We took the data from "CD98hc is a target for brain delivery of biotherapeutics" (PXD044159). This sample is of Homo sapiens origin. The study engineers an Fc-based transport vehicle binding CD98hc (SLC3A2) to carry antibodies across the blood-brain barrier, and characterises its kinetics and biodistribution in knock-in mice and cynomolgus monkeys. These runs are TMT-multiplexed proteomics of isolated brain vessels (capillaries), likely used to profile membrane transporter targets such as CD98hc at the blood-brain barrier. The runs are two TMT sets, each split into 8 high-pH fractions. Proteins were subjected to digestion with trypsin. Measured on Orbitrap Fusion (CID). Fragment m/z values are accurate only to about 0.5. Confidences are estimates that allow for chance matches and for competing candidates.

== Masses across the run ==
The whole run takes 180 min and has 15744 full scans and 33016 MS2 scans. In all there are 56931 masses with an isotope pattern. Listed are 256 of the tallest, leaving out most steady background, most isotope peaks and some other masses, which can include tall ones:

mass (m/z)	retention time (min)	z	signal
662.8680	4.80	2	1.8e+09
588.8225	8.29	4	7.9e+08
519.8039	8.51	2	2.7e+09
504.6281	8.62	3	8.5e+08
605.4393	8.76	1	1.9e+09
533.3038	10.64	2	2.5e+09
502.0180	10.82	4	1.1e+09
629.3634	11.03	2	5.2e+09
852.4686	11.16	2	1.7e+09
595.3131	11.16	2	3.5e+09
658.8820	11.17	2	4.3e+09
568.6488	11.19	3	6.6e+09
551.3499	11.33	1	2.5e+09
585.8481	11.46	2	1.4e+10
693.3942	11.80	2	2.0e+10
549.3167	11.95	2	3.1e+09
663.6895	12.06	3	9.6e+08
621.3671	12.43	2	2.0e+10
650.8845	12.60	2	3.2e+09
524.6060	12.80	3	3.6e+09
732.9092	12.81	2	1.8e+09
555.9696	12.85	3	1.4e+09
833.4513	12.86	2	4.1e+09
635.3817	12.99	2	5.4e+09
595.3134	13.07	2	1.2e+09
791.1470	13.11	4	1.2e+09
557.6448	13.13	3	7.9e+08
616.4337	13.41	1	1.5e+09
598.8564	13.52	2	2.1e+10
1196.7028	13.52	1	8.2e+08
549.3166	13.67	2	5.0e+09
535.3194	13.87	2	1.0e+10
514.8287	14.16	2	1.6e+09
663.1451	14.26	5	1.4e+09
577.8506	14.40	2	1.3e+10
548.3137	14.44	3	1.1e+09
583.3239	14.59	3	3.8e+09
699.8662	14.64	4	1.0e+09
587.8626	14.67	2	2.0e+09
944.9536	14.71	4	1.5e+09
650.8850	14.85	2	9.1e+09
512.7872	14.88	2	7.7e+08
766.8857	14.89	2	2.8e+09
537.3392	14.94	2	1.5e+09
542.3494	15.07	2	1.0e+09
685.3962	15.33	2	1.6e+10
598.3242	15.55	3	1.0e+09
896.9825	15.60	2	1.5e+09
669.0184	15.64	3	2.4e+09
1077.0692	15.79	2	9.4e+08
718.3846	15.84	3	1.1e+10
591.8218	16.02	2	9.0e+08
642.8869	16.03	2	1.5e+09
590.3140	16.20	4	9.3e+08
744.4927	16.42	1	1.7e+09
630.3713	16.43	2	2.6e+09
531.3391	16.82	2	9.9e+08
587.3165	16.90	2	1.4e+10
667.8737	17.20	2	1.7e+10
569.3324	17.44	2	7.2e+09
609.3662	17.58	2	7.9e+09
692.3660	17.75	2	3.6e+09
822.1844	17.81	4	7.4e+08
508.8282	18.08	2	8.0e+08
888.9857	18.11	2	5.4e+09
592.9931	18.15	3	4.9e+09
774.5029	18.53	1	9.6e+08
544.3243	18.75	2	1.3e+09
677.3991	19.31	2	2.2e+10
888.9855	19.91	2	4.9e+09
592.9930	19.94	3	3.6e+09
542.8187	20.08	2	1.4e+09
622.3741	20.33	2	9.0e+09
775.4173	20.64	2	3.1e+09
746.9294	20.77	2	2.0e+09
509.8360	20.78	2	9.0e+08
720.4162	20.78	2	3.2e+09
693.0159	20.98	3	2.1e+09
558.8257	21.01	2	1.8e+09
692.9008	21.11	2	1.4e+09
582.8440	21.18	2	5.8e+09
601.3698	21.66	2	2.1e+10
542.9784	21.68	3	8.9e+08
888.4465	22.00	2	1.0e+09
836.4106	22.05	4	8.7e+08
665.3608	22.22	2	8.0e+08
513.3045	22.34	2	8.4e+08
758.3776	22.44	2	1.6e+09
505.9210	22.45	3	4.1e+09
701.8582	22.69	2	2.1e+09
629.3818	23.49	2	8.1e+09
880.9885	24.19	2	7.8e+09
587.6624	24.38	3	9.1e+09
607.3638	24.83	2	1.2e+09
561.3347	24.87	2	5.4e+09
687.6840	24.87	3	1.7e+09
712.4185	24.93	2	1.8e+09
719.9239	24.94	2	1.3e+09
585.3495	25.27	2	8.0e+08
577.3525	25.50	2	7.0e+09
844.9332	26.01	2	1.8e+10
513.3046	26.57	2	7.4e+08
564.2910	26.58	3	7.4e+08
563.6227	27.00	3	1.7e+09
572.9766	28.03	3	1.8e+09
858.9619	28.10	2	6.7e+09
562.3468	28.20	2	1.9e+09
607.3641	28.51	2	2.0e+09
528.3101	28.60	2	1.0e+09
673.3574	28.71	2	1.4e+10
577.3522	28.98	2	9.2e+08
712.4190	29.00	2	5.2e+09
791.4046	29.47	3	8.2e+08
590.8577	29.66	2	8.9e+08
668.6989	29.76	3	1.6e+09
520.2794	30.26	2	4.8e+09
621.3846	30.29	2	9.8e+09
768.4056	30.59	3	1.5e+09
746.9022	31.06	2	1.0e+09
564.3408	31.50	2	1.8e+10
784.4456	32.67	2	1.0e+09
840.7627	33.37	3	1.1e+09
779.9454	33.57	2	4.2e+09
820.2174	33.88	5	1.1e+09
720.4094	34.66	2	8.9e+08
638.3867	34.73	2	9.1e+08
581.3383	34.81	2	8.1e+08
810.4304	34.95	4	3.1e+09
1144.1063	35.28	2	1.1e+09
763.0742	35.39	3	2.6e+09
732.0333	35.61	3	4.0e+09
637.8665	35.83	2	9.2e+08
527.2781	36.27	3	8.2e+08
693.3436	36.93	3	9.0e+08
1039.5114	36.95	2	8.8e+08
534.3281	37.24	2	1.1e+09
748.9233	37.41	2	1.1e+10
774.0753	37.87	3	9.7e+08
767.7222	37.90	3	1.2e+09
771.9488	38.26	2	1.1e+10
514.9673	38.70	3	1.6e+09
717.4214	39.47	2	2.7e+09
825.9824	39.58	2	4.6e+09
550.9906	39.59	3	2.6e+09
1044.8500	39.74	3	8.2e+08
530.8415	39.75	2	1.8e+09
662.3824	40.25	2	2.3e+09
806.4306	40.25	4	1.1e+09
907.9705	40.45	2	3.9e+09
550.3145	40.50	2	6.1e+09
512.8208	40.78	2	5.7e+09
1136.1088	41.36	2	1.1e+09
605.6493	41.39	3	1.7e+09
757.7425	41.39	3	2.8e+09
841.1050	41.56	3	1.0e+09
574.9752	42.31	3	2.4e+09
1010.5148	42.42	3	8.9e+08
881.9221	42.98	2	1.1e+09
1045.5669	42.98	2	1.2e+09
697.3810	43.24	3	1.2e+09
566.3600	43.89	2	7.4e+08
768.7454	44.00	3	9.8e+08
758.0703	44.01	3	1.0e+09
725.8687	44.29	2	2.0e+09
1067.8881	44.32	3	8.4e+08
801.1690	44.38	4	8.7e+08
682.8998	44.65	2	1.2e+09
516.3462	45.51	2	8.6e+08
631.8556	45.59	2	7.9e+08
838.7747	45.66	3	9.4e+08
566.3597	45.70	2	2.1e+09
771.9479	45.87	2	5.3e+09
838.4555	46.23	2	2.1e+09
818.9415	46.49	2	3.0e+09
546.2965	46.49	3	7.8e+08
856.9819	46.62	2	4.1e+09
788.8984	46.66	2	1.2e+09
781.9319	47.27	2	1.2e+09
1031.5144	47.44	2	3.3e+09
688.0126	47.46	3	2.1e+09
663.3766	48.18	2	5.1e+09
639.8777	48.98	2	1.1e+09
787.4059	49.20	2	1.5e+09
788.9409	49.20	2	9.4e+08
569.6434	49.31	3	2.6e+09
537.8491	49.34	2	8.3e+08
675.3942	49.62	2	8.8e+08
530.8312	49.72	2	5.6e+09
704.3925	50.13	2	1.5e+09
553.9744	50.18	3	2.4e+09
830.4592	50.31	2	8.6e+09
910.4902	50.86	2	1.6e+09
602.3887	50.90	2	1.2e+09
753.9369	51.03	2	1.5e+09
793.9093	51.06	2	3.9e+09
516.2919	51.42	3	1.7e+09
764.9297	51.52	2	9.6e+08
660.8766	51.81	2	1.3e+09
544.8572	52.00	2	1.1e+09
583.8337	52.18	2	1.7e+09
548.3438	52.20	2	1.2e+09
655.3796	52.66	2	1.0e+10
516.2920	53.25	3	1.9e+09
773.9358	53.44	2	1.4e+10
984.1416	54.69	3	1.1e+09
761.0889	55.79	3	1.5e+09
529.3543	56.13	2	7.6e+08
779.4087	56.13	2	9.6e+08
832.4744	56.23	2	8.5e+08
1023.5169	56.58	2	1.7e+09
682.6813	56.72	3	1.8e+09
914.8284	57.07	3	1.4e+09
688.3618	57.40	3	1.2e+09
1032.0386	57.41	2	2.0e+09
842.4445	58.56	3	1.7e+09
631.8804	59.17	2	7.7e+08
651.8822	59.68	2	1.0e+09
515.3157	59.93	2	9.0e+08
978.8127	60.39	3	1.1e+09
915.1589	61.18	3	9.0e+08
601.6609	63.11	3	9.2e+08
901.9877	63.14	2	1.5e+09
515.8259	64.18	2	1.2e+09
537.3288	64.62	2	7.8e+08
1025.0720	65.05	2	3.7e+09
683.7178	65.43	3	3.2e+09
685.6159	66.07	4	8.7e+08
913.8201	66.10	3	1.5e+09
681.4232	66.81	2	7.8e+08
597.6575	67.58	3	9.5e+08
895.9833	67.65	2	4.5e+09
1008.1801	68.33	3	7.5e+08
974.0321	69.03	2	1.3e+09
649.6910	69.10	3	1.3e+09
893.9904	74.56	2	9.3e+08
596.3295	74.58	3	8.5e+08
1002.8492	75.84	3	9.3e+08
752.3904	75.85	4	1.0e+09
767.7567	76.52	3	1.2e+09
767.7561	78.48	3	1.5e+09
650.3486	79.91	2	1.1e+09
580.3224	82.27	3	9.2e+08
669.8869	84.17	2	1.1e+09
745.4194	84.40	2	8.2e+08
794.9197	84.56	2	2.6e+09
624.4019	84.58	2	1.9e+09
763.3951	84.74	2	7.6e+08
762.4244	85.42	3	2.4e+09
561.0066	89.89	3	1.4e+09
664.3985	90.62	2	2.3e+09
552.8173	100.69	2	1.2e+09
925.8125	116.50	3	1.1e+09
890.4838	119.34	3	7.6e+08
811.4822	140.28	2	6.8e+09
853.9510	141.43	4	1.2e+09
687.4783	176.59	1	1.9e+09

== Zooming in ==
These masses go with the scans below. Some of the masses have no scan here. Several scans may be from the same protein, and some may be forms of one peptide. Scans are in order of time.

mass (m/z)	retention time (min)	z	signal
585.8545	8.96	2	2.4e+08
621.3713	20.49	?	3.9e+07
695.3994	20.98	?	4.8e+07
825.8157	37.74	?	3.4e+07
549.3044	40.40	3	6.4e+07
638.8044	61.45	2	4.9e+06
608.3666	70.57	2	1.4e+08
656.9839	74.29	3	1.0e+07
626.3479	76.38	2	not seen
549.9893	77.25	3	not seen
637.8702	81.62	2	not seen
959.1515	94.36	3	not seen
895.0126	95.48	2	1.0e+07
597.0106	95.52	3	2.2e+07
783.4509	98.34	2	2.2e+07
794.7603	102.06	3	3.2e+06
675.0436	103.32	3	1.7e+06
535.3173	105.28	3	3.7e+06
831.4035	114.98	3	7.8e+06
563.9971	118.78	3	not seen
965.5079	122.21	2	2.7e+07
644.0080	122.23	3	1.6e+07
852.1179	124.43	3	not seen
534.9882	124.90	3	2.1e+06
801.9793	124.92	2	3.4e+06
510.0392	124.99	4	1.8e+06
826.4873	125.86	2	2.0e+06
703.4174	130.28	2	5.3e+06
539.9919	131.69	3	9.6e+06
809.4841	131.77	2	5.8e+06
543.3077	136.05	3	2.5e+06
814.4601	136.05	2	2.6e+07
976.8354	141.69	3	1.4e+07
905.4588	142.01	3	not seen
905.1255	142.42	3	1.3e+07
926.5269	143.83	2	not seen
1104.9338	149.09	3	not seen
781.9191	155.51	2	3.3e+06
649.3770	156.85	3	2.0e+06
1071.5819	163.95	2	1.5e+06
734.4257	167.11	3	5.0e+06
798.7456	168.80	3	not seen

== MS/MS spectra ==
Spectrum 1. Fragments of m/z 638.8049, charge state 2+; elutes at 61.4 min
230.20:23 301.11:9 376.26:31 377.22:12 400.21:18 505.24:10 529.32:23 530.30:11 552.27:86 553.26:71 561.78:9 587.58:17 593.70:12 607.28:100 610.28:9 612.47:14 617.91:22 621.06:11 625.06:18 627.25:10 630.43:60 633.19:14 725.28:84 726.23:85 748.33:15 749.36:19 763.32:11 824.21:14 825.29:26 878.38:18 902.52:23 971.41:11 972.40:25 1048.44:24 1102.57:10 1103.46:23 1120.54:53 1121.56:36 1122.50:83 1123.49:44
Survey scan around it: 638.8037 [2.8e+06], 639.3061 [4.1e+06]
Top candidate: (tmt)-GYC(cam)DVFMR (confidence 75%)
Protein: Disintegrin and metalloproteinase domain-containing protein 10 (ADAM10, O14672), if the peptide is right
Annotation: 552.27: y4 | 610.28: b3 | 725.28: b4 | 824.21: b5 | 971.41: b6 | 972.40: y7-H2O | 1102.57: b7

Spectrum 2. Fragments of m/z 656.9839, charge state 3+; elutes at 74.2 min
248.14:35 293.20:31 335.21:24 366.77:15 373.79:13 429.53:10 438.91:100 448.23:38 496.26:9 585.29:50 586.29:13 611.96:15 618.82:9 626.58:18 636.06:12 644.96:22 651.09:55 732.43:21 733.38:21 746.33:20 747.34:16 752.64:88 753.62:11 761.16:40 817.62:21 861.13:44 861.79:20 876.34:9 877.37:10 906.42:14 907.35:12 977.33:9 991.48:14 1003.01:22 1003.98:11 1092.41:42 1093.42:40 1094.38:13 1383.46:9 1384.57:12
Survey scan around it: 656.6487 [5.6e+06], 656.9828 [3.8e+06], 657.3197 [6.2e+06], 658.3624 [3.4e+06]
Top candidate: (tmt)-GSC(cam)ERSGEDEEQK(tmt) (confidence 40%)
Protein: Leucine-rich repeat-containing protein 74B (LRRC74B, Q6ZQY2), if the peptide is right
Annotation: 644.96: y9-H2O^2 | 651.09: prec-H2O^3 | 733.38: b11^2 | 877.37: y5 | 906.42: b6 | 1092.41: b8

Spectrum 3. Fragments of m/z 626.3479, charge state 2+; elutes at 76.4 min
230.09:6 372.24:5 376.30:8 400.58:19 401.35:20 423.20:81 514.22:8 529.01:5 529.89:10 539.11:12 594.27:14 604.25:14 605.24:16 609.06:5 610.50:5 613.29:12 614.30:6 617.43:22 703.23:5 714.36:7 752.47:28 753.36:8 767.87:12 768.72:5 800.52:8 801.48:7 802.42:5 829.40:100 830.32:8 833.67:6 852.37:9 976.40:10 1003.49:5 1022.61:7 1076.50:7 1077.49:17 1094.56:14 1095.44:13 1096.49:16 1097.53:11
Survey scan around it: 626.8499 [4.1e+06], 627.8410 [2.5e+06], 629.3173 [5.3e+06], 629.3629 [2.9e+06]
Top candidate: (tmt)-GINVTDFTR (confidence 99%)
Protein: Myosin-9 (MYH9, P35579) (or a close relative)
Annotation: 372.24: a2 | 423.20: y3 | 514.22: b3 | 613.29: b4 | 614.30: b4 iso1 | 617.43: prec-H2O^2 | 714.36: b5 | 829.40: b6 | 830.32: b6 iso1 | 852.37: y7 | 976.40: b7 | 1077.49: b8

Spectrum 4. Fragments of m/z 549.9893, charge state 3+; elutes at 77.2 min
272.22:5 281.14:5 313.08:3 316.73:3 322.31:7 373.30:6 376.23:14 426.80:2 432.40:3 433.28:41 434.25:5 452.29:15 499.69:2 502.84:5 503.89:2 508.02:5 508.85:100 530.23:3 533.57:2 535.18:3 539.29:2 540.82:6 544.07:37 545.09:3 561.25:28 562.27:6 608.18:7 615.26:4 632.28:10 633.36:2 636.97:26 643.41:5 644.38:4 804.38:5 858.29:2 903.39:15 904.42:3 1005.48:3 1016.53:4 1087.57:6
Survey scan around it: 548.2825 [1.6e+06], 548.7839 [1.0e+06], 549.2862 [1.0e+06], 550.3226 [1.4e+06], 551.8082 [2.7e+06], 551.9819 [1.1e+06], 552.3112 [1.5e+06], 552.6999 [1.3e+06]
Top candidate: (tmt)-MQDTVVLAQGK(tmt) (confidence 99%)
Protein: Liprin-beta-1 (PPFIBP1, Q86W92)
Annotation: 281.14: y3^2 | 316.73: y4^2 | 373.30: y5^2 | 376.23: y1 | 433.28: y2 | 434.25: y2 iso1 | 452.29: b6^2 | 508.85: b7^2 | 561.25: y3 | 562.27: y3 iso1 | 632.28: y4 | 633.36: y4 iso1 | 636.97: b10^2 | 804.38: b5 | 903.39: b6 | 904.42: b6 iso1 | 1016.53: b7 | 1087.57: b8

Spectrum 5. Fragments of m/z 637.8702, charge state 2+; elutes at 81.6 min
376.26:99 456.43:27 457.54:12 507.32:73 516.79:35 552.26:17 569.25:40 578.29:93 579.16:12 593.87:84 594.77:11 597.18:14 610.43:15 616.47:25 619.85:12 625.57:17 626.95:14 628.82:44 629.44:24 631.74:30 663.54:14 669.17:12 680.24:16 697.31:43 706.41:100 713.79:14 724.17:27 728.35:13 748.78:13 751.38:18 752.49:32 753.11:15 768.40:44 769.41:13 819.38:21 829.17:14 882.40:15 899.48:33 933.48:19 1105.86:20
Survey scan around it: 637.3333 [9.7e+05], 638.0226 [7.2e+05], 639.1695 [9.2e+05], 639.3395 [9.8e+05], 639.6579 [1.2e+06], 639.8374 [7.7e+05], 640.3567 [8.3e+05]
Top candidate: LEVNLQAMK(tmt) (confidence 99%)
Protein: Myosin-9 (MYH9, P35579)
Annotation: 376.26: y1 | 507.32: y2 | 516.79: y7^2 | 552.26: b5-NH3 | 569.25: b5 | 578.29: y3 | 579.16: y3 iso1 | 628.82: prec-H2O^2 | 697.31: b6 | 706.41: y4 | 751.38: b7-NH3 | 768.40: b7 | 769.41: b7 iso1 | 819.38: y5 | 882.40: b8-NH3 | 899.48: b8 | 933.48: y6

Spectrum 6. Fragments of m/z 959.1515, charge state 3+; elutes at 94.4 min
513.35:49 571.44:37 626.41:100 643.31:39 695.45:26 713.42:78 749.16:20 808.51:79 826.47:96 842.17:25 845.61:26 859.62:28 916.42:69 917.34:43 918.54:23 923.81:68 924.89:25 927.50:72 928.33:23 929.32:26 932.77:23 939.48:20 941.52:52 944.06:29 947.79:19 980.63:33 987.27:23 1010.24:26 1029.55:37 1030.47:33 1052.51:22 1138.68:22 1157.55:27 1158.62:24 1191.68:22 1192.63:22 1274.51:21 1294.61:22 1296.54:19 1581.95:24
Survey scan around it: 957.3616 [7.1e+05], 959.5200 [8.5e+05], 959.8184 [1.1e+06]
Top candidate: (tmt)-VLESTPNN(deam)GYLYHQIGC(cam)C(cam)YK(tmt) (confidence 45%); (tmt)-VLESTPNNGYLYHQIGC(cam)C(cam)YK(tmt) picked at isotope +1 (confidence 25%); (tmt)-VLESTPN(deam)NGYLYHQIGC(cam)C(cam)YK(tmt) (confidence 10%)
Protein: Interferon-induced protein with tetratricopeptide repeats 3 (IFIT3, O14879), if the peptide is right
Annotation for the first candidate: 571.44: b3 | 916.42: y5 | 917.34: y5 iso1 | 923.81: b14^2 | 980.63: b15^2 | 1029.55: y6 | 1157.55: y7 | 1158.62: y7 iso1 | 1274.51: y19^2 | 1294.61: y8 | 1581.95: b12

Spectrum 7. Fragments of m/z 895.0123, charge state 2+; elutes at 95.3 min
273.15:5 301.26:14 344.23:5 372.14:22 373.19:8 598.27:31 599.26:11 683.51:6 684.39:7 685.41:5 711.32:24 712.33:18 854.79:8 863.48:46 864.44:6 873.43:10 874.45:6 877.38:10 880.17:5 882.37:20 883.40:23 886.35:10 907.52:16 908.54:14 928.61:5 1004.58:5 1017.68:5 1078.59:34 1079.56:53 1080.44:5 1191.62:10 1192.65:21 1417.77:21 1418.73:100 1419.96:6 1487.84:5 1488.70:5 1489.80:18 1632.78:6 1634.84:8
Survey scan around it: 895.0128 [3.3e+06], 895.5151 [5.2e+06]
Top candidate: (tmt)-AAPELPVPTGGPAVGAR (confidence 90%)
Protein: V-type proton ATPase subunit B, brain isoform (ATP6V1B2, P21281)
Annotation: 273.15: a1 | 301.26: b1 | 344.23: a2 | 372.14: b2 | 373.19: b2 iso1 | 598.27: b4 | 599.26: b4 iso1 | 683.51: a5 | 684.39: y8 | 711.32: b5 | 882.37: y10 | 907.52: b7 | 1004.58: b8 | 1078.59: y12 | 1191.62: y13 | 1417.77: y15 | 1488.70: y16

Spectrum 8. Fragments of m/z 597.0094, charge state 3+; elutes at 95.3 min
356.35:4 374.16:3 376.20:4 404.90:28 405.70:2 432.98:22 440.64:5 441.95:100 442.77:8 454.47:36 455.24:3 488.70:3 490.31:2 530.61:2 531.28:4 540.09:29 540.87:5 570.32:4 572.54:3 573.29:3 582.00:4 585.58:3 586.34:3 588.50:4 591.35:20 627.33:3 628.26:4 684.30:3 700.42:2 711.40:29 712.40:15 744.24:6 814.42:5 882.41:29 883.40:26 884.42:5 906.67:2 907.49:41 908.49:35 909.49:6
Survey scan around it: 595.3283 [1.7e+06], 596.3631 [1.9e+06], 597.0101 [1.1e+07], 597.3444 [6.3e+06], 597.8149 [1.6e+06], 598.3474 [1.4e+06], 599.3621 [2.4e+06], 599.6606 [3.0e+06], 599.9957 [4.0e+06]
Same neutral mass as scan 7, at another charge and at about the same time. Shared peaks include that scan's b5, b7, y8 and y10.
Top candidate: (tmt)-AAPELPVPTGGPAVGAR (confidence 90%)
Protein: V-type proton ATPase subunit B, brain isoform (ATP6V1B2, P21281)
Annotation: 404.90: b6^2 | 432.98: y10-H2O^2 | 441.95: y10^2 | 454.47: b7^2 | 540.09: y12^2 | 570.32: y6 | 582.00: b10^2 | 591.35: prec-H2O^3 | 627.33: y7 | 684.30: y8 | 711.40: b5 | 712.40: b5 iso1 | 882.41: y10 | 907.49: b7

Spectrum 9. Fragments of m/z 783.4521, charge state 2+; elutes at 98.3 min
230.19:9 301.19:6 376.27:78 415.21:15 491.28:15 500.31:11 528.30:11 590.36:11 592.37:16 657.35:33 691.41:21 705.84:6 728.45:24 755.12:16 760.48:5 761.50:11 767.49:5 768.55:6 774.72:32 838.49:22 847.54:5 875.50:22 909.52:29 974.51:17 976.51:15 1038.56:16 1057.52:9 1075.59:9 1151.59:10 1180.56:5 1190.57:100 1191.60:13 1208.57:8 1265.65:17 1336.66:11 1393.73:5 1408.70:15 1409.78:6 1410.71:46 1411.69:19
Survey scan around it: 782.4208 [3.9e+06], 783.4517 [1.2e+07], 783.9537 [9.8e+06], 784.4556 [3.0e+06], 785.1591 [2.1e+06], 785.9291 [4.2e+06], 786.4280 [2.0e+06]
Top candidate: (tmt)-ANLEAFTVDK(tmt) (confidence 90%)
Protein: Kinesin-1 heavy chain (KIF5B, P33176)
Annotation: 301.19: b1 | 376.27: y1 | 415.21: b2 | 491.28: y2 | 500.31: a3 | 528.30: b3 | 590.36: y3 | 657.35: b4 | 691.41: y4 | 728.45: b5 | 774.72: prec-H2O^2 | 838.49: y5 | 847.54: a6 | 875.50: b6 | 909.52: y6 | 976.51: b7 | 1038.56: y7 | 1057.52: b8-H2O | 1075.59: b8 | 1151.59: y8 | 1190.57: b9 | 1191.60: b9 iso1 | 1265.65: y9

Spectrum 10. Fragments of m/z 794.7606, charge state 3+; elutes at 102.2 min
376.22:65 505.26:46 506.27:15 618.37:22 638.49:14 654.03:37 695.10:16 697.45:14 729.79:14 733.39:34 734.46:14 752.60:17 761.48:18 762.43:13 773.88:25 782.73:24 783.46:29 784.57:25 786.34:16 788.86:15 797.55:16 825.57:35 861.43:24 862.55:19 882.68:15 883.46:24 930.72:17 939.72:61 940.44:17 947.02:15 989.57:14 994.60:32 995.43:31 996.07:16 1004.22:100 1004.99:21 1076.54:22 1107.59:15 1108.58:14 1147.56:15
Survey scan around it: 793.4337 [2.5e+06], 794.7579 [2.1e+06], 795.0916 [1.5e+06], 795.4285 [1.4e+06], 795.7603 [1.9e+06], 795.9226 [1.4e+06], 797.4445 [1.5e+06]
Top candidate: HWIASGQTLLQASQQDLEK(tmt) (confidence 99%)
Protein: Liprin-beta-1 (PPFIBP1, Q86W92)
Annotation: 376.22: y1 | 505.26: y2 | 506.27: y2 iso1 | 618.37: y3 | 638.49: y9^2 | 654.03: b12^2 | 695.10: y10^2 | 697.45: b13^2 | 733.39: y4 | 734.46: y4 iso1 | 752.60: b14-H2O^2 | 761.48: b14^2 | 788.86: prec-H2O^3 | 825.57: b15^2 | 861.43: y5 | 939.72: b17^2 | 989.57: y6 | 994.60: b9 | 1004.22: b18^2 | 1076.54: y7 | 1107.59: b10 | 1147.56: y8

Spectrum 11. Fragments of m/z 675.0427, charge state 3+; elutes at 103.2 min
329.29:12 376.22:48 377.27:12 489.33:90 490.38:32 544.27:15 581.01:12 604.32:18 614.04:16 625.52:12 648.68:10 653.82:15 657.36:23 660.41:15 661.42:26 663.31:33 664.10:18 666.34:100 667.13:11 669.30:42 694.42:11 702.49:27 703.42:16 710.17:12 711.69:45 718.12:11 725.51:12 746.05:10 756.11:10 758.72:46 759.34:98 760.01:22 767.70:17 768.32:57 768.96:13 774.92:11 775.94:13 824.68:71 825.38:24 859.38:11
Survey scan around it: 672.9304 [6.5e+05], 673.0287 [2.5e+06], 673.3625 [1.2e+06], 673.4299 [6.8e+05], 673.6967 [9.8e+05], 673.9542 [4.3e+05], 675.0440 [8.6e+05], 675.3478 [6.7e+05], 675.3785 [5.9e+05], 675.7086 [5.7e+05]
Top candidate: (tmt)-MNM(ox)FLYFQTIIK(tmt) (confidence 40%); (tmt)-M(ox)NMFLYFQTIIK(tmt) (confidence 35%)
Protein: Isoform 1 of Diacylglycerol kinase delta (DGKD, Q16760-2), if the peptide is right
Annotation for the first candidate: 376.22: y1 | 377.27: y1 iso1 | 489.33: y2 | 490.38: y2 iso1 | 604.32: b3-H2O | 669.30: prec-H2O^3 | 702.49: b9-H2O^2 | 711.69: b9^2 | 768.32: b10^2 | 774.92: y10^2 | 824.68: b11^2

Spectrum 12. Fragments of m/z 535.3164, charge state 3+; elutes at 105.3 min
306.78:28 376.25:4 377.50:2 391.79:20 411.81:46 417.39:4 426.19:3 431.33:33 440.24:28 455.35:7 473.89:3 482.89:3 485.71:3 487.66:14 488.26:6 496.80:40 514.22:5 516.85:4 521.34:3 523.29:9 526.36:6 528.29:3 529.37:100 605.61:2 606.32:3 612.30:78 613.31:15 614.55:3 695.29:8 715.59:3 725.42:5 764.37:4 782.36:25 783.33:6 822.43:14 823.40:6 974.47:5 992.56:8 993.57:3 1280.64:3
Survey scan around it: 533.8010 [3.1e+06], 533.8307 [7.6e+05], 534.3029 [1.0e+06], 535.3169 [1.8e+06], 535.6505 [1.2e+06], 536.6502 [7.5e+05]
Top candidate: (tmt)-VPPGDSPLPVQLR (confidence 99%)
Protein: Laminin subunit gamma-3 (LAMC3, Q9Y6N6)
Annotation: 306.78: y5^2 | 391.79: b6^2 | 411.81: y7^2 | 426.19: b2 | 431.33: b7-H2O^2 | 440.24: b7^2 | 455.35: y8^2 | 487.66: b8-H2O^2 | 496.80: b8^2 | 523.29: b3 | 529.37: prec-H2O^3 | 612.30: y5 | 613.31: y5 iso1 | 695.29: b5 | 715.59: b12^2 | 725.42: y6 | 764.37: b6-H2O | 782.36: b6 | 783.33: b6 iso1 | 822.43: y7 | 823.40: y7 iso1 | 974.47: b8-H2O | 992.56: b8 | 993.57: b8 iso1

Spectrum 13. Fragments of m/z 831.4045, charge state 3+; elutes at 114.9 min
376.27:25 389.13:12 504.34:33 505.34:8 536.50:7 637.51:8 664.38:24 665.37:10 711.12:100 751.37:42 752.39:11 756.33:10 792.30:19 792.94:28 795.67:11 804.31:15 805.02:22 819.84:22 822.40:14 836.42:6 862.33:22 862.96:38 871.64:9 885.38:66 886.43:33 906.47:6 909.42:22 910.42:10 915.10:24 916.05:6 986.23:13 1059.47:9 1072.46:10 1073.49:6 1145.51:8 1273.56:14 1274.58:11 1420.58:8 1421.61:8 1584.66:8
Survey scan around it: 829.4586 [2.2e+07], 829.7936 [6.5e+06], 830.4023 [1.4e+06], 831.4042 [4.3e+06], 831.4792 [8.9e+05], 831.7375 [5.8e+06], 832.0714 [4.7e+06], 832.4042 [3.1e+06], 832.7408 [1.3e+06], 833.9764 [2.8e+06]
Top candidate: (tmt)-ADGPWEPYQFYSASC(cam)QK(tmt) (confidence 99%)
Protein: Laminin subunit gamma-3 (LAMC3, Q9Y6N6)
Annotation: 376.27: y1 | 504.34: y2 | 505.34: y2 iso1 | 637.51: b9^2 | 664.38: y3 | 665.37: y3 iso1 | 711.12: b10^2 | 751.37: y4 | 752.39: y4 iso1 | 756.33: b5 | 792.30: b11^2 | 804.31: y11^2 | 822.40: y5 | 862.33: b13-H2O^2 | 871.64: b13^2 | 885.38: b6 | 886.43: b6 iso1 | 909.42: y6 | 910.42: y6 iso1 | 915.10: b14^2 | 1072.46: y7 | 1073.49: y7 iso1 | 1145.51: b8 | 1273.56: b9 | 1274.58: b9 iso1 | 1420.58: b10 | 1421.61: b10 iso1

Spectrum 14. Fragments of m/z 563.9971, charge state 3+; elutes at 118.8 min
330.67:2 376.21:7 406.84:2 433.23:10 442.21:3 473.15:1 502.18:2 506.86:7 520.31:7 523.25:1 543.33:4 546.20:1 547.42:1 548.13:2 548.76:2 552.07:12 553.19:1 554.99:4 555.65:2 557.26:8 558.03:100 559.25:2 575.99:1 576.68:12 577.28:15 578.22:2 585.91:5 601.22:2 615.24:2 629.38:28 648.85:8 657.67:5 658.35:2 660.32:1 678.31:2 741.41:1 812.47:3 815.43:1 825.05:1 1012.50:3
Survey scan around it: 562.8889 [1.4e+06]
Top candidate: (tmt)-LDILGAAETGSGK(tmt) (confidence 99%)
Protein: ATP-dependent RNA helicase DDX24 (DDX24, Q9GZR7)
Annotation: 376.21: y1 | 433.23: y2 | 442.21: b7^2 | 506.86: b8^2 | 520.31: y3 | 543.33: a3 | 557.26: b9^2 | 558.03: prec-H2O^3 | 576.68: b10-H2O^2 | 577.28: y4 | 578.22: y4 iso1 | 585.91: b10^2 | 629.38: b11^2 | 648.85: b12-H2O^2 | 657.67: b12^2 | 678.31: y5 | 812.47: b6 | 1012.50: b8

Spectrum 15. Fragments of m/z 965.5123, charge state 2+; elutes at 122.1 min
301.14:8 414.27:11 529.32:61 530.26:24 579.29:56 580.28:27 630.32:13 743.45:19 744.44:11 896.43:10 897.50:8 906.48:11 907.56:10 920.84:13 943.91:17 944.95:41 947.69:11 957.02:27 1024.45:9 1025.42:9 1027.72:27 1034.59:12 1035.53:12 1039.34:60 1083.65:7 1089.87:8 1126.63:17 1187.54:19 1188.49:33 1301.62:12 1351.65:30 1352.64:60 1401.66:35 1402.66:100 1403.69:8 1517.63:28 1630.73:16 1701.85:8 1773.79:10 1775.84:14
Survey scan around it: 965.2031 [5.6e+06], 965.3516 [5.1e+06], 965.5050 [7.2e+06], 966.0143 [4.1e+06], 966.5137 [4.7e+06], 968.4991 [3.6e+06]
Top candidate: (tmt)-AIDTIYQTTDFSGIR (confidence 99%)
Protein: Disintegrin and metalloproteinase domain-containing protein 10 (ADAM10, O14672)
Annotation: 301.14: b1 | 414.27: b2 | 529.32: b3 | 530.26: b3 iso1 | 579.29: y5 | 580.28: y5 iso1 | 630.32: b4 | 743.45: b5 | 744.44: b5 iso1 | 896.43: y8 | 906.48: b6 | 1024.45: y9 | 1034.59: b7 | 1187.54: y10 | 1351.65: b10 | 1401.66: y12

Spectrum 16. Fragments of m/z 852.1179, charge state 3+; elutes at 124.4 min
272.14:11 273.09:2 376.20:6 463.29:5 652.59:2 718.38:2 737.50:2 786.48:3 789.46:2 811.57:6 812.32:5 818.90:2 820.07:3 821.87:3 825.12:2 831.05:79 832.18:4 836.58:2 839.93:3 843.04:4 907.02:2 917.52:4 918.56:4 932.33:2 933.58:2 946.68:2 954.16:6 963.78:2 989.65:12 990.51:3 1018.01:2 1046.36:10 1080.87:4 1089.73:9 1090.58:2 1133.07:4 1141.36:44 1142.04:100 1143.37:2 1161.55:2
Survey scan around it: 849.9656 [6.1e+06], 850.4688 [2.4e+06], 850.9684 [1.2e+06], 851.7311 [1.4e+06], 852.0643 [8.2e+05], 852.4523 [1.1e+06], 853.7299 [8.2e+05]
Top candidate: (tmt)-NINADEAAAM(ox)GAVYQAAALSK(tmt) picked at isotope +1 (confidence 90%)
Protein: Hypoxia up-regulated protein 1 (HYOU1, Q9Y4L1)
Annotation: 376.20: y1 | 463.29: y2 | 718.38: y5 | 789.46: y6 | 818.90: b14^2 | 917.52: y7 | 918.56: b16^2 | 954.16: b17^2 | 989.65: b18^2 | 1046.36: b19^2 | 1089.73: b20^2

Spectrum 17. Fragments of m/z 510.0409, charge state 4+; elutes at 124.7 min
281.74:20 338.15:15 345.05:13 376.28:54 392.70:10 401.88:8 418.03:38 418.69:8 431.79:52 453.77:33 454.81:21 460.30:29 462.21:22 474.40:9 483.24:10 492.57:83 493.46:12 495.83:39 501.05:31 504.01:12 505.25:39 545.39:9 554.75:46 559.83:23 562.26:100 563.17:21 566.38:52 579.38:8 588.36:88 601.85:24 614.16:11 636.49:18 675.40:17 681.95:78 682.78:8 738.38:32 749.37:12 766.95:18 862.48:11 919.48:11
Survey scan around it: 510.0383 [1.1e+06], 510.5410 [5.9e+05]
Top candidate: VAHALAEGLGVIAC(cam)IGEK(tmt) (confidence 99%)
Protein: Triosephosphate isomerase (TPI1, P60174)
Annotation: 281.74: y3^2 | 376.28: y1 | 431.79: b9^2 | 453.77: y6^2 | 460.30: b10^2 | 505.25: y2 | 559.83: y8^2 | 562.26: y3 | 563.17: y3 iso1 | 566.38: b12^2 | 579.38: y9-H2O^2 | 588.36: y9^2 | 601.85: b13^2 | 675.40: y4 | 681.95: b14^2 | 738.38: b15^2 or y12^2 | 749.37: b8 | 766.95: b16^2 | 862.48: b9 | 919.48: b10

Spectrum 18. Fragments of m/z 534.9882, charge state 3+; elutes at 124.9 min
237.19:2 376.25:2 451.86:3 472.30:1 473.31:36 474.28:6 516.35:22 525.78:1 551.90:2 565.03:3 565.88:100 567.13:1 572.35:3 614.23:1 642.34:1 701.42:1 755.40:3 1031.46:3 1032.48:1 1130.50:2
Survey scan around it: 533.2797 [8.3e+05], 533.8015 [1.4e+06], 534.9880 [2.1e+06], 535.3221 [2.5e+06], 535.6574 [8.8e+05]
Top candidate: (tmt)-EPSVLFEVPK(tmt) (confidence 99%)
Protein: Synaptotagmin-like protein 4 (SYTL4, Q96C24)
Annotation: 237.19: y2^2 | 376.25: y1 | 451.86: b6^2 | 473.31: y2 | 474.28: y2 iso1 | 516.35: b7^2 | 565.88: b8^2 | 572.35: y3 | 642.34: b4 | 701.42: y4 | 755.40: b5 | 1031.46: b7 | 1032.48: b7 iso1 | 1130.50: b8

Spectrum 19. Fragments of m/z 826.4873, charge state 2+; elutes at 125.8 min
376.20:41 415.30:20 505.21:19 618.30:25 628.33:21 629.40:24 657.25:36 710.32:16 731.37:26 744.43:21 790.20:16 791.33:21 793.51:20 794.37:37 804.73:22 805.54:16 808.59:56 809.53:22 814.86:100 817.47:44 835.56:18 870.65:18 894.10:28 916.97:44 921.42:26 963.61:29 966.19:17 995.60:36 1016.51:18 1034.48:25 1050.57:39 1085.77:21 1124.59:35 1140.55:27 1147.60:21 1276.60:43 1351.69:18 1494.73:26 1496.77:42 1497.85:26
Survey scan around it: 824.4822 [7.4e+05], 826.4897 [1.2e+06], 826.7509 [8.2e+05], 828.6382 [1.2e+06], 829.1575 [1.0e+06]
Top candidate: (tmt)-ANIETYLLEK(tmt) (confidence 99%)
Protein: Myosin-9 (MYH9, P35579) (or a close relative)
Annotation: 376.20: y1 | 415.30: b2 | 505.21: y2 | 618.30: y3 | 657.25: b4 | 731.37: y4 | 817.47: prec-H2O^2 | 921.42: b6 | 995.60: y6 | 1016.51: b7-H2O | 1034.48: b7 | 1124.59: y7 | 1147.60: b8 | 1276.60: b9 | 1351.69: y9

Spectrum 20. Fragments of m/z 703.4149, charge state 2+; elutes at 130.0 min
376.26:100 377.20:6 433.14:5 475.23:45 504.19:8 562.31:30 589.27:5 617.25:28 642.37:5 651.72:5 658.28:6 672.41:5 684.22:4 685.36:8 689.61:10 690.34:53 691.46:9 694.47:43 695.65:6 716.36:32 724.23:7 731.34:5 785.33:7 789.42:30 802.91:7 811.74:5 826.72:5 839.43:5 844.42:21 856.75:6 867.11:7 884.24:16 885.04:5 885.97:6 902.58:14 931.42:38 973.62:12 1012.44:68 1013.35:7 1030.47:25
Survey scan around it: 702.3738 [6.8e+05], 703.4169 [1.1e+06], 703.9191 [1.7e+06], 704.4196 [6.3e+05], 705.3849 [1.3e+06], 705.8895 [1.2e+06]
Top candidate: DAFVAIVQSVK(tmt) (confidence 99%)
Protein: Annexin A6 (ANXA6, P08133)
Annotation: 376.26: y1 | 377.20: y1 iso1 | 433.14: b4 | 475.23: y2 | 504.19: b5 | 562.31: y3 | 589.27: a6 | 617.25: b6 | 672.41: y4-H2O | 690.34: y4 | 691.46: y4 iso1 | 694.47: prec-H2O^2 | 716.36: b7 | 789.42: y5 | 844.42: b8 | 902.58: y6 | 931.42: b9 | 973.62: y7 | 1012.44: b10-H2O | 1013.35: b10-H2O iso1 | 1030.47: b10

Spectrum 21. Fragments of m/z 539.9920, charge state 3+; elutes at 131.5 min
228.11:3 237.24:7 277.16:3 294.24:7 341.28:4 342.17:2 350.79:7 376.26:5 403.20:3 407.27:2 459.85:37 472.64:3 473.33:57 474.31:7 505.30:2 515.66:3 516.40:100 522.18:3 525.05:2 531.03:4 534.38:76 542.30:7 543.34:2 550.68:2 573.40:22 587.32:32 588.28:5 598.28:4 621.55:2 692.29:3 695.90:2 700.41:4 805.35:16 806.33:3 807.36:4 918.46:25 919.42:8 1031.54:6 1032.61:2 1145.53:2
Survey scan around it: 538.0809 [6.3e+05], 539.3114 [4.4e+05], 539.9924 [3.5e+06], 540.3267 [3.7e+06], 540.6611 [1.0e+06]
Top candidate: (tmt)-EFDAILINPK(tmt) (confidence 99%)
Protein: Guanine deaminase (GDA, Q9Y2T3)
Annotation: 237.24: y2^2 | 294.24: y3^2 | 350.79: y4^2 | 376.26: y1 | 403.20: b5^2 | 407.27: y5^2 | 459.85: b6^2 | 473.33: y2 | 474.31: y2 iso1 | 516.40: b7^2 | 573.40: b8^2 | 587.32: y3 | 588.28: y3 iso1 | 692.29: b4 | 700.41: y4 | 805.35: b5 | 806.33: b5 iso1 | 918.46: b6 | 919.42: b6 iso1 | 1031.54: b7 | 1032.61: b7 iso1 | 1145.53: b8

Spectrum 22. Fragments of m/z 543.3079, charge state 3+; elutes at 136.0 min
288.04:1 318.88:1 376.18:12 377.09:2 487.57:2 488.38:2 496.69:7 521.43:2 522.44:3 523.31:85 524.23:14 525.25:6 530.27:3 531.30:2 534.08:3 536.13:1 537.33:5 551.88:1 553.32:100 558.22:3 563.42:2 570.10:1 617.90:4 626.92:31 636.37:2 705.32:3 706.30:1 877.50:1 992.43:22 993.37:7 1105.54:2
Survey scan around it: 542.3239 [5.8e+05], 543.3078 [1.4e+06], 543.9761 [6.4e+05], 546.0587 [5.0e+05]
Top candidate: (tmt)-LNTFGDDIFK(tmt) (confidence 99%)
Protein: Laminin subunit gamma-3 (LAMC3, Q9Y6N6)
Annotation: 376.18: y1 | 377.09: y1 iso1 | 496.69: b7^2 | 523.31: y2 | 524.23: y2 iso1 | 530.27: a3 | 537.33: prec-H2O^3 | 553.32: b8^2 | 558.22: b3 | 617.90: b9-H2O^2 | 626.92: b9^2 | 636.37: y3 | 705.32: b4 | 706.30: b4 iso1 | 877.50: b6 | 992.43: b7 | 993.37: b7 iso1 | 1105.54: b8

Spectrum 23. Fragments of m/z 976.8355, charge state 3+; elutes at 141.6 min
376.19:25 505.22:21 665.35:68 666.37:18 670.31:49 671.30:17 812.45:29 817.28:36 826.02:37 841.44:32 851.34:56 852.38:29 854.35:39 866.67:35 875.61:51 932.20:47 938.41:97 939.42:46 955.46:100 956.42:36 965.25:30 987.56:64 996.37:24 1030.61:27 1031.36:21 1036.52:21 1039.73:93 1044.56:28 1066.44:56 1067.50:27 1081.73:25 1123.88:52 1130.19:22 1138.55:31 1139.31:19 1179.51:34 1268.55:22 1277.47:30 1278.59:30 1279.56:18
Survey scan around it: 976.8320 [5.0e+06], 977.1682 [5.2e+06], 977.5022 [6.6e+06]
Top candidate: (tmt)-QQLAGNGGPPEGSLDVLQSWC(cam)EK(tmt) (confidence 99%)
Protein: Signal transducer and activator of transcription 5A (STAT5A, P42229) (or a close relative)
Annotation: 376.19: y1 | 505.22: y2 | 665.35: y3 | 666.37: y3 iso1 | 670.31: b4 | 671.30: b4 iso1 | 826.02: y12^2 or b15^2 | 841.44: b6 | 851.34: y4 | 852.38: y4 iso1 | 866.67: b16-H2O^2 | 875.61: b16^2 | 932.20: b17^2 | 938.41: y5 | 939.42: y5 iso1 | 955.46: b8 | 956.42: b8 iso1 | 987.56: y15^2 | 996.37: b18^2 | 1030.61: b19-H2O^2 | 1039.73: b19^2 | 1044.56: y17^2 | 1066.44: y6 | 1067.50: y6 iso1 | 1130.19: y19^2 | 1179.51: y7 | 1268.55: b22-H2O^2 or b22-NH3^2 | 1278.59: y8 or b11

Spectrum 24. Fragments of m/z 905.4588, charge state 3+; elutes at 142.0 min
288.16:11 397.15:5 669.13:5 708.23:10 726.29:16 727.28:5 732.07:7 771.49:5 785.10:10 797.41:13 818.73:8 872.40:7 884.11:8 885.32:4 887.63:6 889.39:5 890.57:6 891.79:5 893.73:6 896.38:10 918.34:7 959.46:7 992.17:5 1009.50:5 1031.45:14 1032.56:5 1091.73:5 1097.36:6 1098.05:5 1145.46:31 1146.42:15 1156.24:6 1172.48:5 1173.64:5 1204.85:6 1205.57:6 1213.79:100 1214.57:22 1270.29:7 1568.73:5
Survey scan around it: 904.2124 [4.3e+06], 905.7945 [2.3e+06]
Top candidate: (tmt)-GC(cam)TC(cam)PILNPGLEYLVAGHEDIR picked at isotope +1 (confidence 65%); (tmt)-GC(cam)TC(cam)PILN(deam)PGLEYLVAGHEDIR (confidence 30%)
Protein: Netrin-4 (NTN4, Q9HB63)
Annotation for the first candidate: 288.16: y2 | 669.13: y5 | 708.23: b4 or y6-H2O | 726.29: y6 | 771.49: b12^2 | 785.10: y14^2 | 797.41: y7 | 889.39: y16-H2O^2 | 896.38: y8 | 918.34: b6 | 959.46: b15^2 | 1009.50: y9 | 1031.45: b7 | 1032.56: b7 iso1 | 1091.73: b18^2 | 1145.46: b8 | 1146.42: b8 iso1 | 1156.24: b19^2 | 1172.48: y10 | 1213.79: b20^2 | 1270.29: b21^2 | 1568.73: y14

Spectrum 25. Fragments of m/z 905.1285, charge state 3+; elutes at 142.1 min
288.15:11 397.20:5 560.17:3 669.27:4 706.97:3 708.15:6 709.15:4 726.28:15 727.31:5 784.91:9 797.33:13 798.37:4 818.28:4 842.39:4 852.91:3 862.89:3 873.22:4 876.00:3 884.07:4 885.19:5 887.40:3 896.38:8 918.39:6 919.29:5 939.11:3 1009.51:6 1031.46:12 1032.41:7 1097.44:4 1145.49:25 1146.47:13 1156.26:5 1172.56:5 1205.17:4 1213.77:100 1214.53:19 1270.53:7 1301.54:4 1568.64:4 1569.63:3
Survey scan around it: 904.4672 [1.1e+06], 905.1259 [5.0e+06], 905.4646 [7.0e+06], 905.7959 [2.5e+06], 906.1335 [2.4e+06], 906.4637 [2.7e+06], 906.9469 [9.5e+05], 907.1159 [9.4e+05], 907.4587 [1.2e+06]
Top candidate: (tmt)-GC(cam)TC(cam)PILNPGLEYLVAGHEDIR (confidence 99%)
Protein: Netrin-4 (NTN4, Q9HB63)
Annotation: 288.15: y2 | 669.27: y5 | 706.97: b11^2 | 726.28: y6 | 784.91: y14^2 | 797.33: y7 | 798.37: y7 iso1 | 842.39: y15^2 | 852.91: b13^2 | 896.38: y8 | 918.39: b6 | 1009.51: y9 | 1031.46: b7 | 1032.41: b7 iso1 | 1145.49: b8 | 1146.47: b8 iso1 | 1156.26: b19^2 | 1172.56: y10 | 1213.77: b20^2 | 1270.53: b21^2 | 1301.54: y11 | 1568.64: y14 | 1569.63: y14 iso1

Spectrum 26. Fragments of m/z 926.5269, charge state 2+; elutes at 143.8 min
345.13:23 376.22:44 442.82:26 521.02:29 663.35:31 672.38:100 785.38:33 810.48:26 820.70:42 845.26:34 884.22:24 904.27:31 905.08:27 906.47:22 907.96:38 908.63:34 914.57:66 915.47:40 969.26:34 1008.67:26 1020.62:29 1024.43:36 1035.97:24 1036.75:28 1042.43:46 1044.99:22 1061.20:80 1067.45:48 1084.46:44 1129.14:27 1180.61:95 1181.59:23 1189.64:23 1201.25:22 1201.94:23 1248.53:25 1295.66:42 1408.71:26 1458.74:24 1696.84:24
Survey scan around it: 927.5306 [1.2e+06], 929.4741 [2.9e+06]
Top candidate: (tmt)-DVLDIEQFSTVK(tmt) (confidence 99%)
Protein: G protein-coupled receptor kinase 5 (GRK5, P34947) (or a close relative)
Annotation: 345.13: b1 | 376.22: y1 | 663.35: y4 | 672.38: b4 | 785.38: b5 | 810.48: y5 | 914.57: b6 | 915.47: b6 iso1 | 1024.43: b7-H2O | 1042.43: b7 | 1067.45: y7 | 1180.61: y8 | 1181.59: y8 iso1 | 1189.64: b8 | 1248.53: a9 | 1295.66: y9 | 1408.71: y10 | 1458.74: b11-H2O

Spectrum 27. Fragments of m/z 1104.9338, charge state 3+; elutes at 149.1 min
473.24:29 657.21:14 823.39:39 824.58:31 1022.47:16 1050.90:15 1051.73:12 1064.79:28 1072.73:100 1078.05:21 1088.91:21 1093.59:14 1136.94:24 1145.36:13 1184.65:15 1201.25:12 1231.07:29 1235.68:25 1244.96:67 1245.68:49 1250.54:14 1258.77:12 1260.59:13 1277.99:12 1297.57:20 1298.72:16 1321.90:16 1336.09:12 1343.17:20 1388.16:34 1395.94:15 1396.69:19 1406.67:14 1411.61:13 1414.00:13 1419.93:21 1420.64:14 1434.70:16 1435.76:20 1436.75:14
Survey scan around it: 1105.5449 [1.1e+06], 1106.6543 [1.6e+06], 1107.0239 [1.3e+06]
Top candidate: (tmt)-QVAVAELLENVGQVNEHDGGAQPGPVPK(tmt) picked at isotope +2 (confidence 50%); (tmt)-QVAVAELLEN(deam)VGQVNEHDGGAQPGPVPK(tmt) picked at isotope +1 (confidence 10%)
Protein: Wolframin (WFS1, O76024), if the peptide is right
Annotation for the first candidate: 473.24: y2 | 823.39: y6 | 1022.47: y8 | 1064.79: y19^2 | 1145.36: b20^2 | 1235.68: b22-H2O^2 | 1244.96: b22^2 | 1321.90: b24^2 | 1343.17: y24^2 | 1419.93: b26^2 | 1434.70: b12-H2O | 1435.76: b12-NH3 | 1436.75: b12-NH3 iso1

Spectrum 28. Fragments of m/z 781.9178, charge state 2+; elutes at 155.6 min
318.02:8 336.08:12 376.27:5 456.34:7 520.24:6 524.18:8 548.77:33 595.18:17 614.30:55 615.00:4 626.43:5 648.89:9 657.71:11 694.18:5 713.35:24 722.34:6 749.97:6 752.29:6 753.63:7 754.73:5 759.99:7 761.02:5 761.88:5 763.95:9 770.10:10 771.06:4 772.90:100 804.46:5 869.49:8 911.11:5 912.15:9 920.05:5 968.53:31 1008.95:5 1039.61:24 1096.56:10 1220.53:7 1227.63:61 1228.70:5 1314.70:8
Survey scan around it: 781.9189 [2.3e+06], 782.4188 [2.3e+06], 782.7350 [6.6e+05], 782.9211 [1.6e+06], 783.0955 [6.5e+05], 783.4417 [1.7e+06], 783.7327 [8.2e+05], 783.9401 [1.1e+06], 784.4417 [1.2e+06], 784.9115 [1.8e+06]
Top candidate: (tmt)-IIGLDQVAGMSET (confidence 99%)
Protein: Myosin-9 (MYH9, P35579)
Annotation: 318.02: y3-H2O | 336.08: y3 | 456.34: b2 | 524.18: y5 | 595.18: y6 | 626.43: b4 | 694.18: y7 | 713.35: a5 | 772.90: prec-H2O^2 | 804.46: y8-H2O | 869.49: b6 | 968.53: b7 | 1039.61: b8 | 1096.56: b9 | 1220.53: y12 | 1227.63: b10 | 1228.70: b10 iso1 | 1314.70: b11

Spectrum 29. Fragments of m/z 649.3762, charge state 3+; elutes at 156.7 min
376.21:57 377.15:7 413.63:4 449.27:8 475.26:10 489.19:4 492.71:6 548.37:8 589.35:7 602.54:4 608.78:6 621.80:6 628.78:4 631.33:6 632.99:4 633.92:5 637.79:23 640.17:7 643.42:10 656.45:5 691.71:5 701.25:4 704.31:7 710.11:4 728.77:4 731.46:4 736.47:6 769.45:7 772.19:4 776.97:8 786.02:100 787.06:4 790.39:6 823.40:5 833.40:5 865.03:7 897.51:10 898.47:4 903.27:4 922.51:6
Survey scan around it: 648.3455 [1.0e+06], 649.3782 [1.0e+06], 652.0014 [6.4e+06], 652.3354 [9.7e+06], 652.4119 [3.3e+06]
Top candidate: (tmt)-LLSILGASEEDNVK(tmt) (confidence 99%)
Protein: Folliculin (FLCN, Q8NFG4)
Annotation: 376.21: y1 | 377.15: y1 iso1 | 449.27: b7^2 | 475.26: y2 | 492.71: b8^2 | 548.37: b9-H2O^2 | 621.80: b10^2 | 643.42: prec-H2O^3 | 656.45: b4 | 704.31: y4 | 769.45: b5 | 786.02: b13^2 | 833.40: y5 | 897.51: b7 | 898.47: b7 iso1

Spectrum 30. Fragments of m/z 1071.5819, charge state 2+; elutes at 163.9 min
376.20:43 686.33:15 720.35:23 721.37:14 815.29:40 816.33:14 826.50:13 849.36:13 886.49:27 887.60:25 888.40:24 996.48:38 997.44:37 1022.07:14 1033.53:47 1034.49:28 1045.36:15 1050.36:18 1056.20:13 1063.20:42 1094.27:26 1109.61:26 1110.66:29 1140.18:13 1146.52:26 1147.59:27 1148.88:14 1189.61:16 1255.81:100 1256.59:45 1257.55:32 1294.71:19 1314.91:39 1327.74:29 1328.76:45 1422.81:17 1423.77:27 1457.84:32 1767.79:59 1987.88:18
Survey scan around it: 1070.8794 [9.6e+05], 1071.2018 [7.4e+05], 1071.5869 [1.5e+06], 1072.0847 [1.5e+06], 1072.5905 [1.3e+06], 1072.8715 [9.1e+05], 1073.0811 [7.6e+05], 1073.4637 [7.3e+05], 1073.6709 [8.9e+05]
Top candidate: (tmt)-AANSLEAFIFETQDK(tmt) (confidence 99%)
Protein: Hypoxia up-regulated protein 1 (HYOU1, Q9Y4L1)
Annotation: 376.20: y1 | 686.33: b5 | 720.35: y4 | 721.37: y4 iso1 | 815.29: b6 | 816.33: b6 iso1 | 849.36: y5 | 886.49: b7 | 996.48: y6 | 1033.53: b8 | 1034.49: b8 iso1 | 1109.61: y7 | 1146.52: b9 | 1256.59: y8 | 1257.55: y8 iso1 | 1327.74: y9 | 1422.81: b11

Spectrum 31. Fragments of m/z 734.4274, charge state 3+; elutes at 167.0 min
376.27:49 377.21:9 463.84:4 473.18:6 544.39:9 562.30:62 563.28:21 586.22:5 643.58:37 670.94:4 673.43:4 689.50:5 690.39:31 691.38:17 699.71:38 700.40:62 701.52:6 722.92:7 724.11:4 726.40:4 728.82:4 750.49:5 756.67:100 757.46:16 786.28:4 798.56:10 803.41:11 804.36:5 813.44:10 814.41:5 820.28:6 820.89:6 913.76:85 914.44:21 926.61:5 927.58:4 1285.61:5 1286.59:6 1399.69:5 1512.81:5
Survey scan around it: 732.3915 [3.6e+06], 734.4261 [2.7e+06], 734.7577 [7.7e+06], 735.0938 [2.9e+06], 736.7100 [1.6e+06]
Top candidate: (tmt)-QQTIILDDELIQWK(tmt) (confidence 99%)
Protein: Signal transducer and activator of transcription 5A (STAT5A, P42229) (or a close relative)
Annotation: 376.27: y1 | 377.21: y1 iso1 | 544.39: y2-H2O | 562.30: y2 | 563.28: y2 iso1 | 643.58: b9^2 | 673.43: y3-NH3 | 690.39: y3 | 691.38: y3 iso1 | 699.71: b10^2 | 700.40: b4 | 701.52: b4 iso1 | 756.67: b11^2 | 803.41: y4 | 804.36: y4 iso1 | 813.44: b5 | 814.41: b5 iso1 | 820.89: b12^2 | 913.76: b13^2 | 914.44: y13-NH3^2 | 926.61: b6 | 927.58: b6 iso1 | 1285.61: b9

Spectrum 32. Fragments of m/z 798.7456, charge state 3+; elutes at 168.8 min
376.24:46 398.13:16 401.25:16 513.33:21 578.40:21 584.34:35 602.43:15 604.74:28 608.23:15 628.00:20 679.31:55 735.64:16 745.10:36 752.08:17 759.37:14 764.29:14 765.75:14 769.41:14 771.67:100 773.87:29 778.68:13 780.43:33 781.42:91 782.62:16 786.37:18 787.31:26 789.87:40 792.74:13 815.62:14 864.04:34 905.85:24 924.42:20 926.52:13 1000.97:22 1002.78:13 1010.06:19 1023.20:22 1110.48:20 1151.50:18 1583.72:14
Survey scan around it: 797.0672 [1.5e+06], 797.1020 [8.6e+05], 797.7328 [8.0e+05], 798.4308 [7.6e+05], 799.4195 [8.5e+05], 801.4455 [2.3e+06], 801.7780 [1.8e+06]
Top candidate: (tmt)-C(cam)EFEEVQGFLDQVAHK(tmt) (confidence 99%)
Protein: Large ribosomal subunit protein uL16m (MRPL16, Q9NX20)
Annotation: 376.24: y1 | 398.13: b4^2 | 513.33: y2 | 584.34: y3 | 604.74: b8^2 | 905.85: b13^2 | 924.42: b5 | 926.52: y6 | 1000.97: b15-H2O^2 | 1010.06: b15^2 | 1151.50: b7 | 1583.72: b11

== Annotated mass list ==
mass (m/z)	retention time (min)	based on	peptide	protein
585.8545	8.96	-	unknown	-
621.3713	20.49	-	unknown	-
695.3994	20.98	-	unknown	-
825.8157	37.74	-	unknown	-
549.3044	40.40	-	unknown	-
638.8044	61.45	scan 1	(tmt)-GYC(cam)DVFMR (uncertain)	ADAM10, if the peptide is right
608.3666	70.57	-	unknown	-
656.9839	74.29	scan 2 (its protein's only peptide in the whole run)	(tmt)-GSC(cam)ERSGEDEEQK(tmt) (only a guess)	LRRC74B, if the peptide is right (rests on one peptide)
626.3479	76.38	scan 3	(tmt)-GINVTDFTR	MYH9 (or a close relative)
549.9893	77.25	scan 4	(tmt)-MQDTVVLAQGK(tmt)	PPFIBP1
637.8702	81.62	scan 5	LEVNLQAMK(tmt)	MYH9
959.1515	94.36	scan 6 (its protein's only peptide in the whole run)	(tmt)-VLESTPNN(deam)GYLYHQIGC(cam)C(cam)YK(tmt) (only a guess)	IFIT3, if the peptide is right (rests on one peptide)
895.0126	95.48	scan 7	(tmt)-AAPELPVPTGGPAVGAR	ATP6V1B2
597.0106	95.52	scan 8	(tmt)-AAPELPVPTGGPAVGAR	ATP6V1B2
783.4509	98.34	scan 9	(tmt)-ANLEAFTVDK(tmt)	KIF5B
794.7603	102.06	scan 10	HWIASGQTLLQASQQDLEK(tmt)	PPFIBP1
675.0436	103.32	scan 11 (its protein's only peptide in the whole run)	(tmt)-MNM(ox)FLYFQTIIK(tmt) (only a guess)	DGKD, if the peptide is right (rests on one peptide)
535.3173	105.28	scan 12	(tmt)-VPPGDSPLPVQLR	LAMC3
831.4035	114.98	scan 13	(tmt)-ADGPWEPYQFYSASC(cam)QK(tmt)	LAMC3
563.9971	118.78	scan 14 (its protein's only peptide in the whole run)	(tmt)-LDILGAAETGSGK(tmt)	DDX24 (rests on one peptide)
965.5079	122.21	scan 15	(tmt)-AIDTIYQTTDFSGIR	ADAM10
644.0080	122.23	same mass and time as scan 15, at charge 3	(tmt)-AIDTIYQTTDFSGIR	ADAM10
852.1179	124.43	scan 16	(tmt)-NINADEAAAM(ox)GAVYQAAALSK(tmt) picked at isotope +1	HYOU1
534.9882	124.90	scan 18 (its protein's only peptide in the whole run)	(tmt)-EPSVLFEVPK(tmt)	SYTL4 (rests on one peptide)
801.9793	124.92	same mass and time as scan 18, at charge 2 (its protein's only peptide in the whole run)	(tmt)-EPSVLFEVPK(tmt)	SYTL4 (rests on one peptide)
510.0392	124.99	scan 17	VAHALAEGLGVIAC(cam)IGEK(tmt)	TPI1
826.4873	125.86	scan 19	(tmt)-ANIETYLLEK(tmt)	MYH9 (or a close relative)
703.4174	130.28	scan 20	DAFVAIVQSVK(tmt)	ANXA6
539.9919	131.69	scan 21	(tmt)-EFDAILINPK(tmt)	GDA
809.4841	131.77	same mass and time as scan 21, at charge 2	(tmt)-EFDAILINPK(tmt)	GDA
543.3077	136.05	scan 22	(tmt)-LNTFGDDIFK(tmt)	LAMC3
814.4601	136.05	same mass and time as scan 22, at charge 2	(tmt)-LNTFGDDIFK(tmt)	LAMC3
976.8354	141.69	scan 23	(tmt)-QQLAGNGGPPEGSLDVLQSWC(cam)EK(tmt)	STAT5A (or a close relative)
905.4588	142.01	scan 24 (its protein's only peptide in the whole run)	(tmt)-GC(cam)TC(cam)PILNPGLEYLVAGHEDIR picked at isotope +1 (uncertain)	NTN4 (rests on one peptide)
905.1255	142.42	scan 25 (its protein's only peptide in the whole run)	(tmt)-GC(cam)TC(cam)PILNPGLEYLVAGHEDIR	NTN4 (rests on one peptide)
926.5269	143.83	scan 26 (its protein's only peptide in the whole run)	(tmt)-DVLDIEQFSTVK(tmt)	GRK5 (or a close relative) (rests on one peptide)
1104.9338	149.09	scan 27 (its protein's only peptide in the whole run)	(tmt)-QVAVAELLENVGQVNEHDGGAQPGPVPK(tmt) picked at isotope +2 (uncertain)	WFS1, if the peptide is right (rests on one peptide)
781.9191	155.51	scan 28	(tmt)-IIGLDQVAGMSET	MYH9
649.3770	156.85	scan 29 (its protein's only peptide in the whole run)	(tmt)-LLSILGASEEDNVK(tmt)	FLCN (rests on one peptide)
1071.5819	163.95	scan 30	(tmt)-AANSLEAFIFETQDK(tmt)	HYOU1
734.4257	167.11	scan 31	(tmt)-QQTIILDDELIQWK(tmt)	STAT5A (or a close relative)
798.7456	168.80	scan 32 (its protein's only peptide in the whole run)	(tmt)-C(cam)EFEEVQGFLDQVAHK(tmt)	MRPL16 (rests on one peptide)

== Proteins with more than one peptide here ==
- Scans 3, 5, 19 and 28: 4 peptides of Myosin-9 (MYH9, P35579). These scans cover residues 252-261, 379-387, 618-630 and 1558-1566 of its 1960 residues. 2 of the peptides could also come from a close relative.
- Scans 4 and 10: 2 peptides of Liprin-beta-1 (PPFIBP1, Q86W92). These scans cover residues 339-349 and 670-688 of its 1011 residues.
- Scans 12, 13 and 22: 3 peptides of Laminin subunit gamma-3 (LAMC3, Q9Y6N6). These scans cover residues 153-169, 241-250 and 564-576 of its 1575 residues.
- Scans 16 and 30: 2 peptides of Hypoxia up-regulated protein 1 (HYOU1, Q9Y4L1). These scans cover residues 408-428 and 739-753 of its 999 residues.
- Scans 23 and 31: 2 peptides of Signal transducer and activator of transcription 5A (STAT5A, P42229). These scans cover residues 243-256 and 259-281 of its 794 residues. Each could also come from a close relative.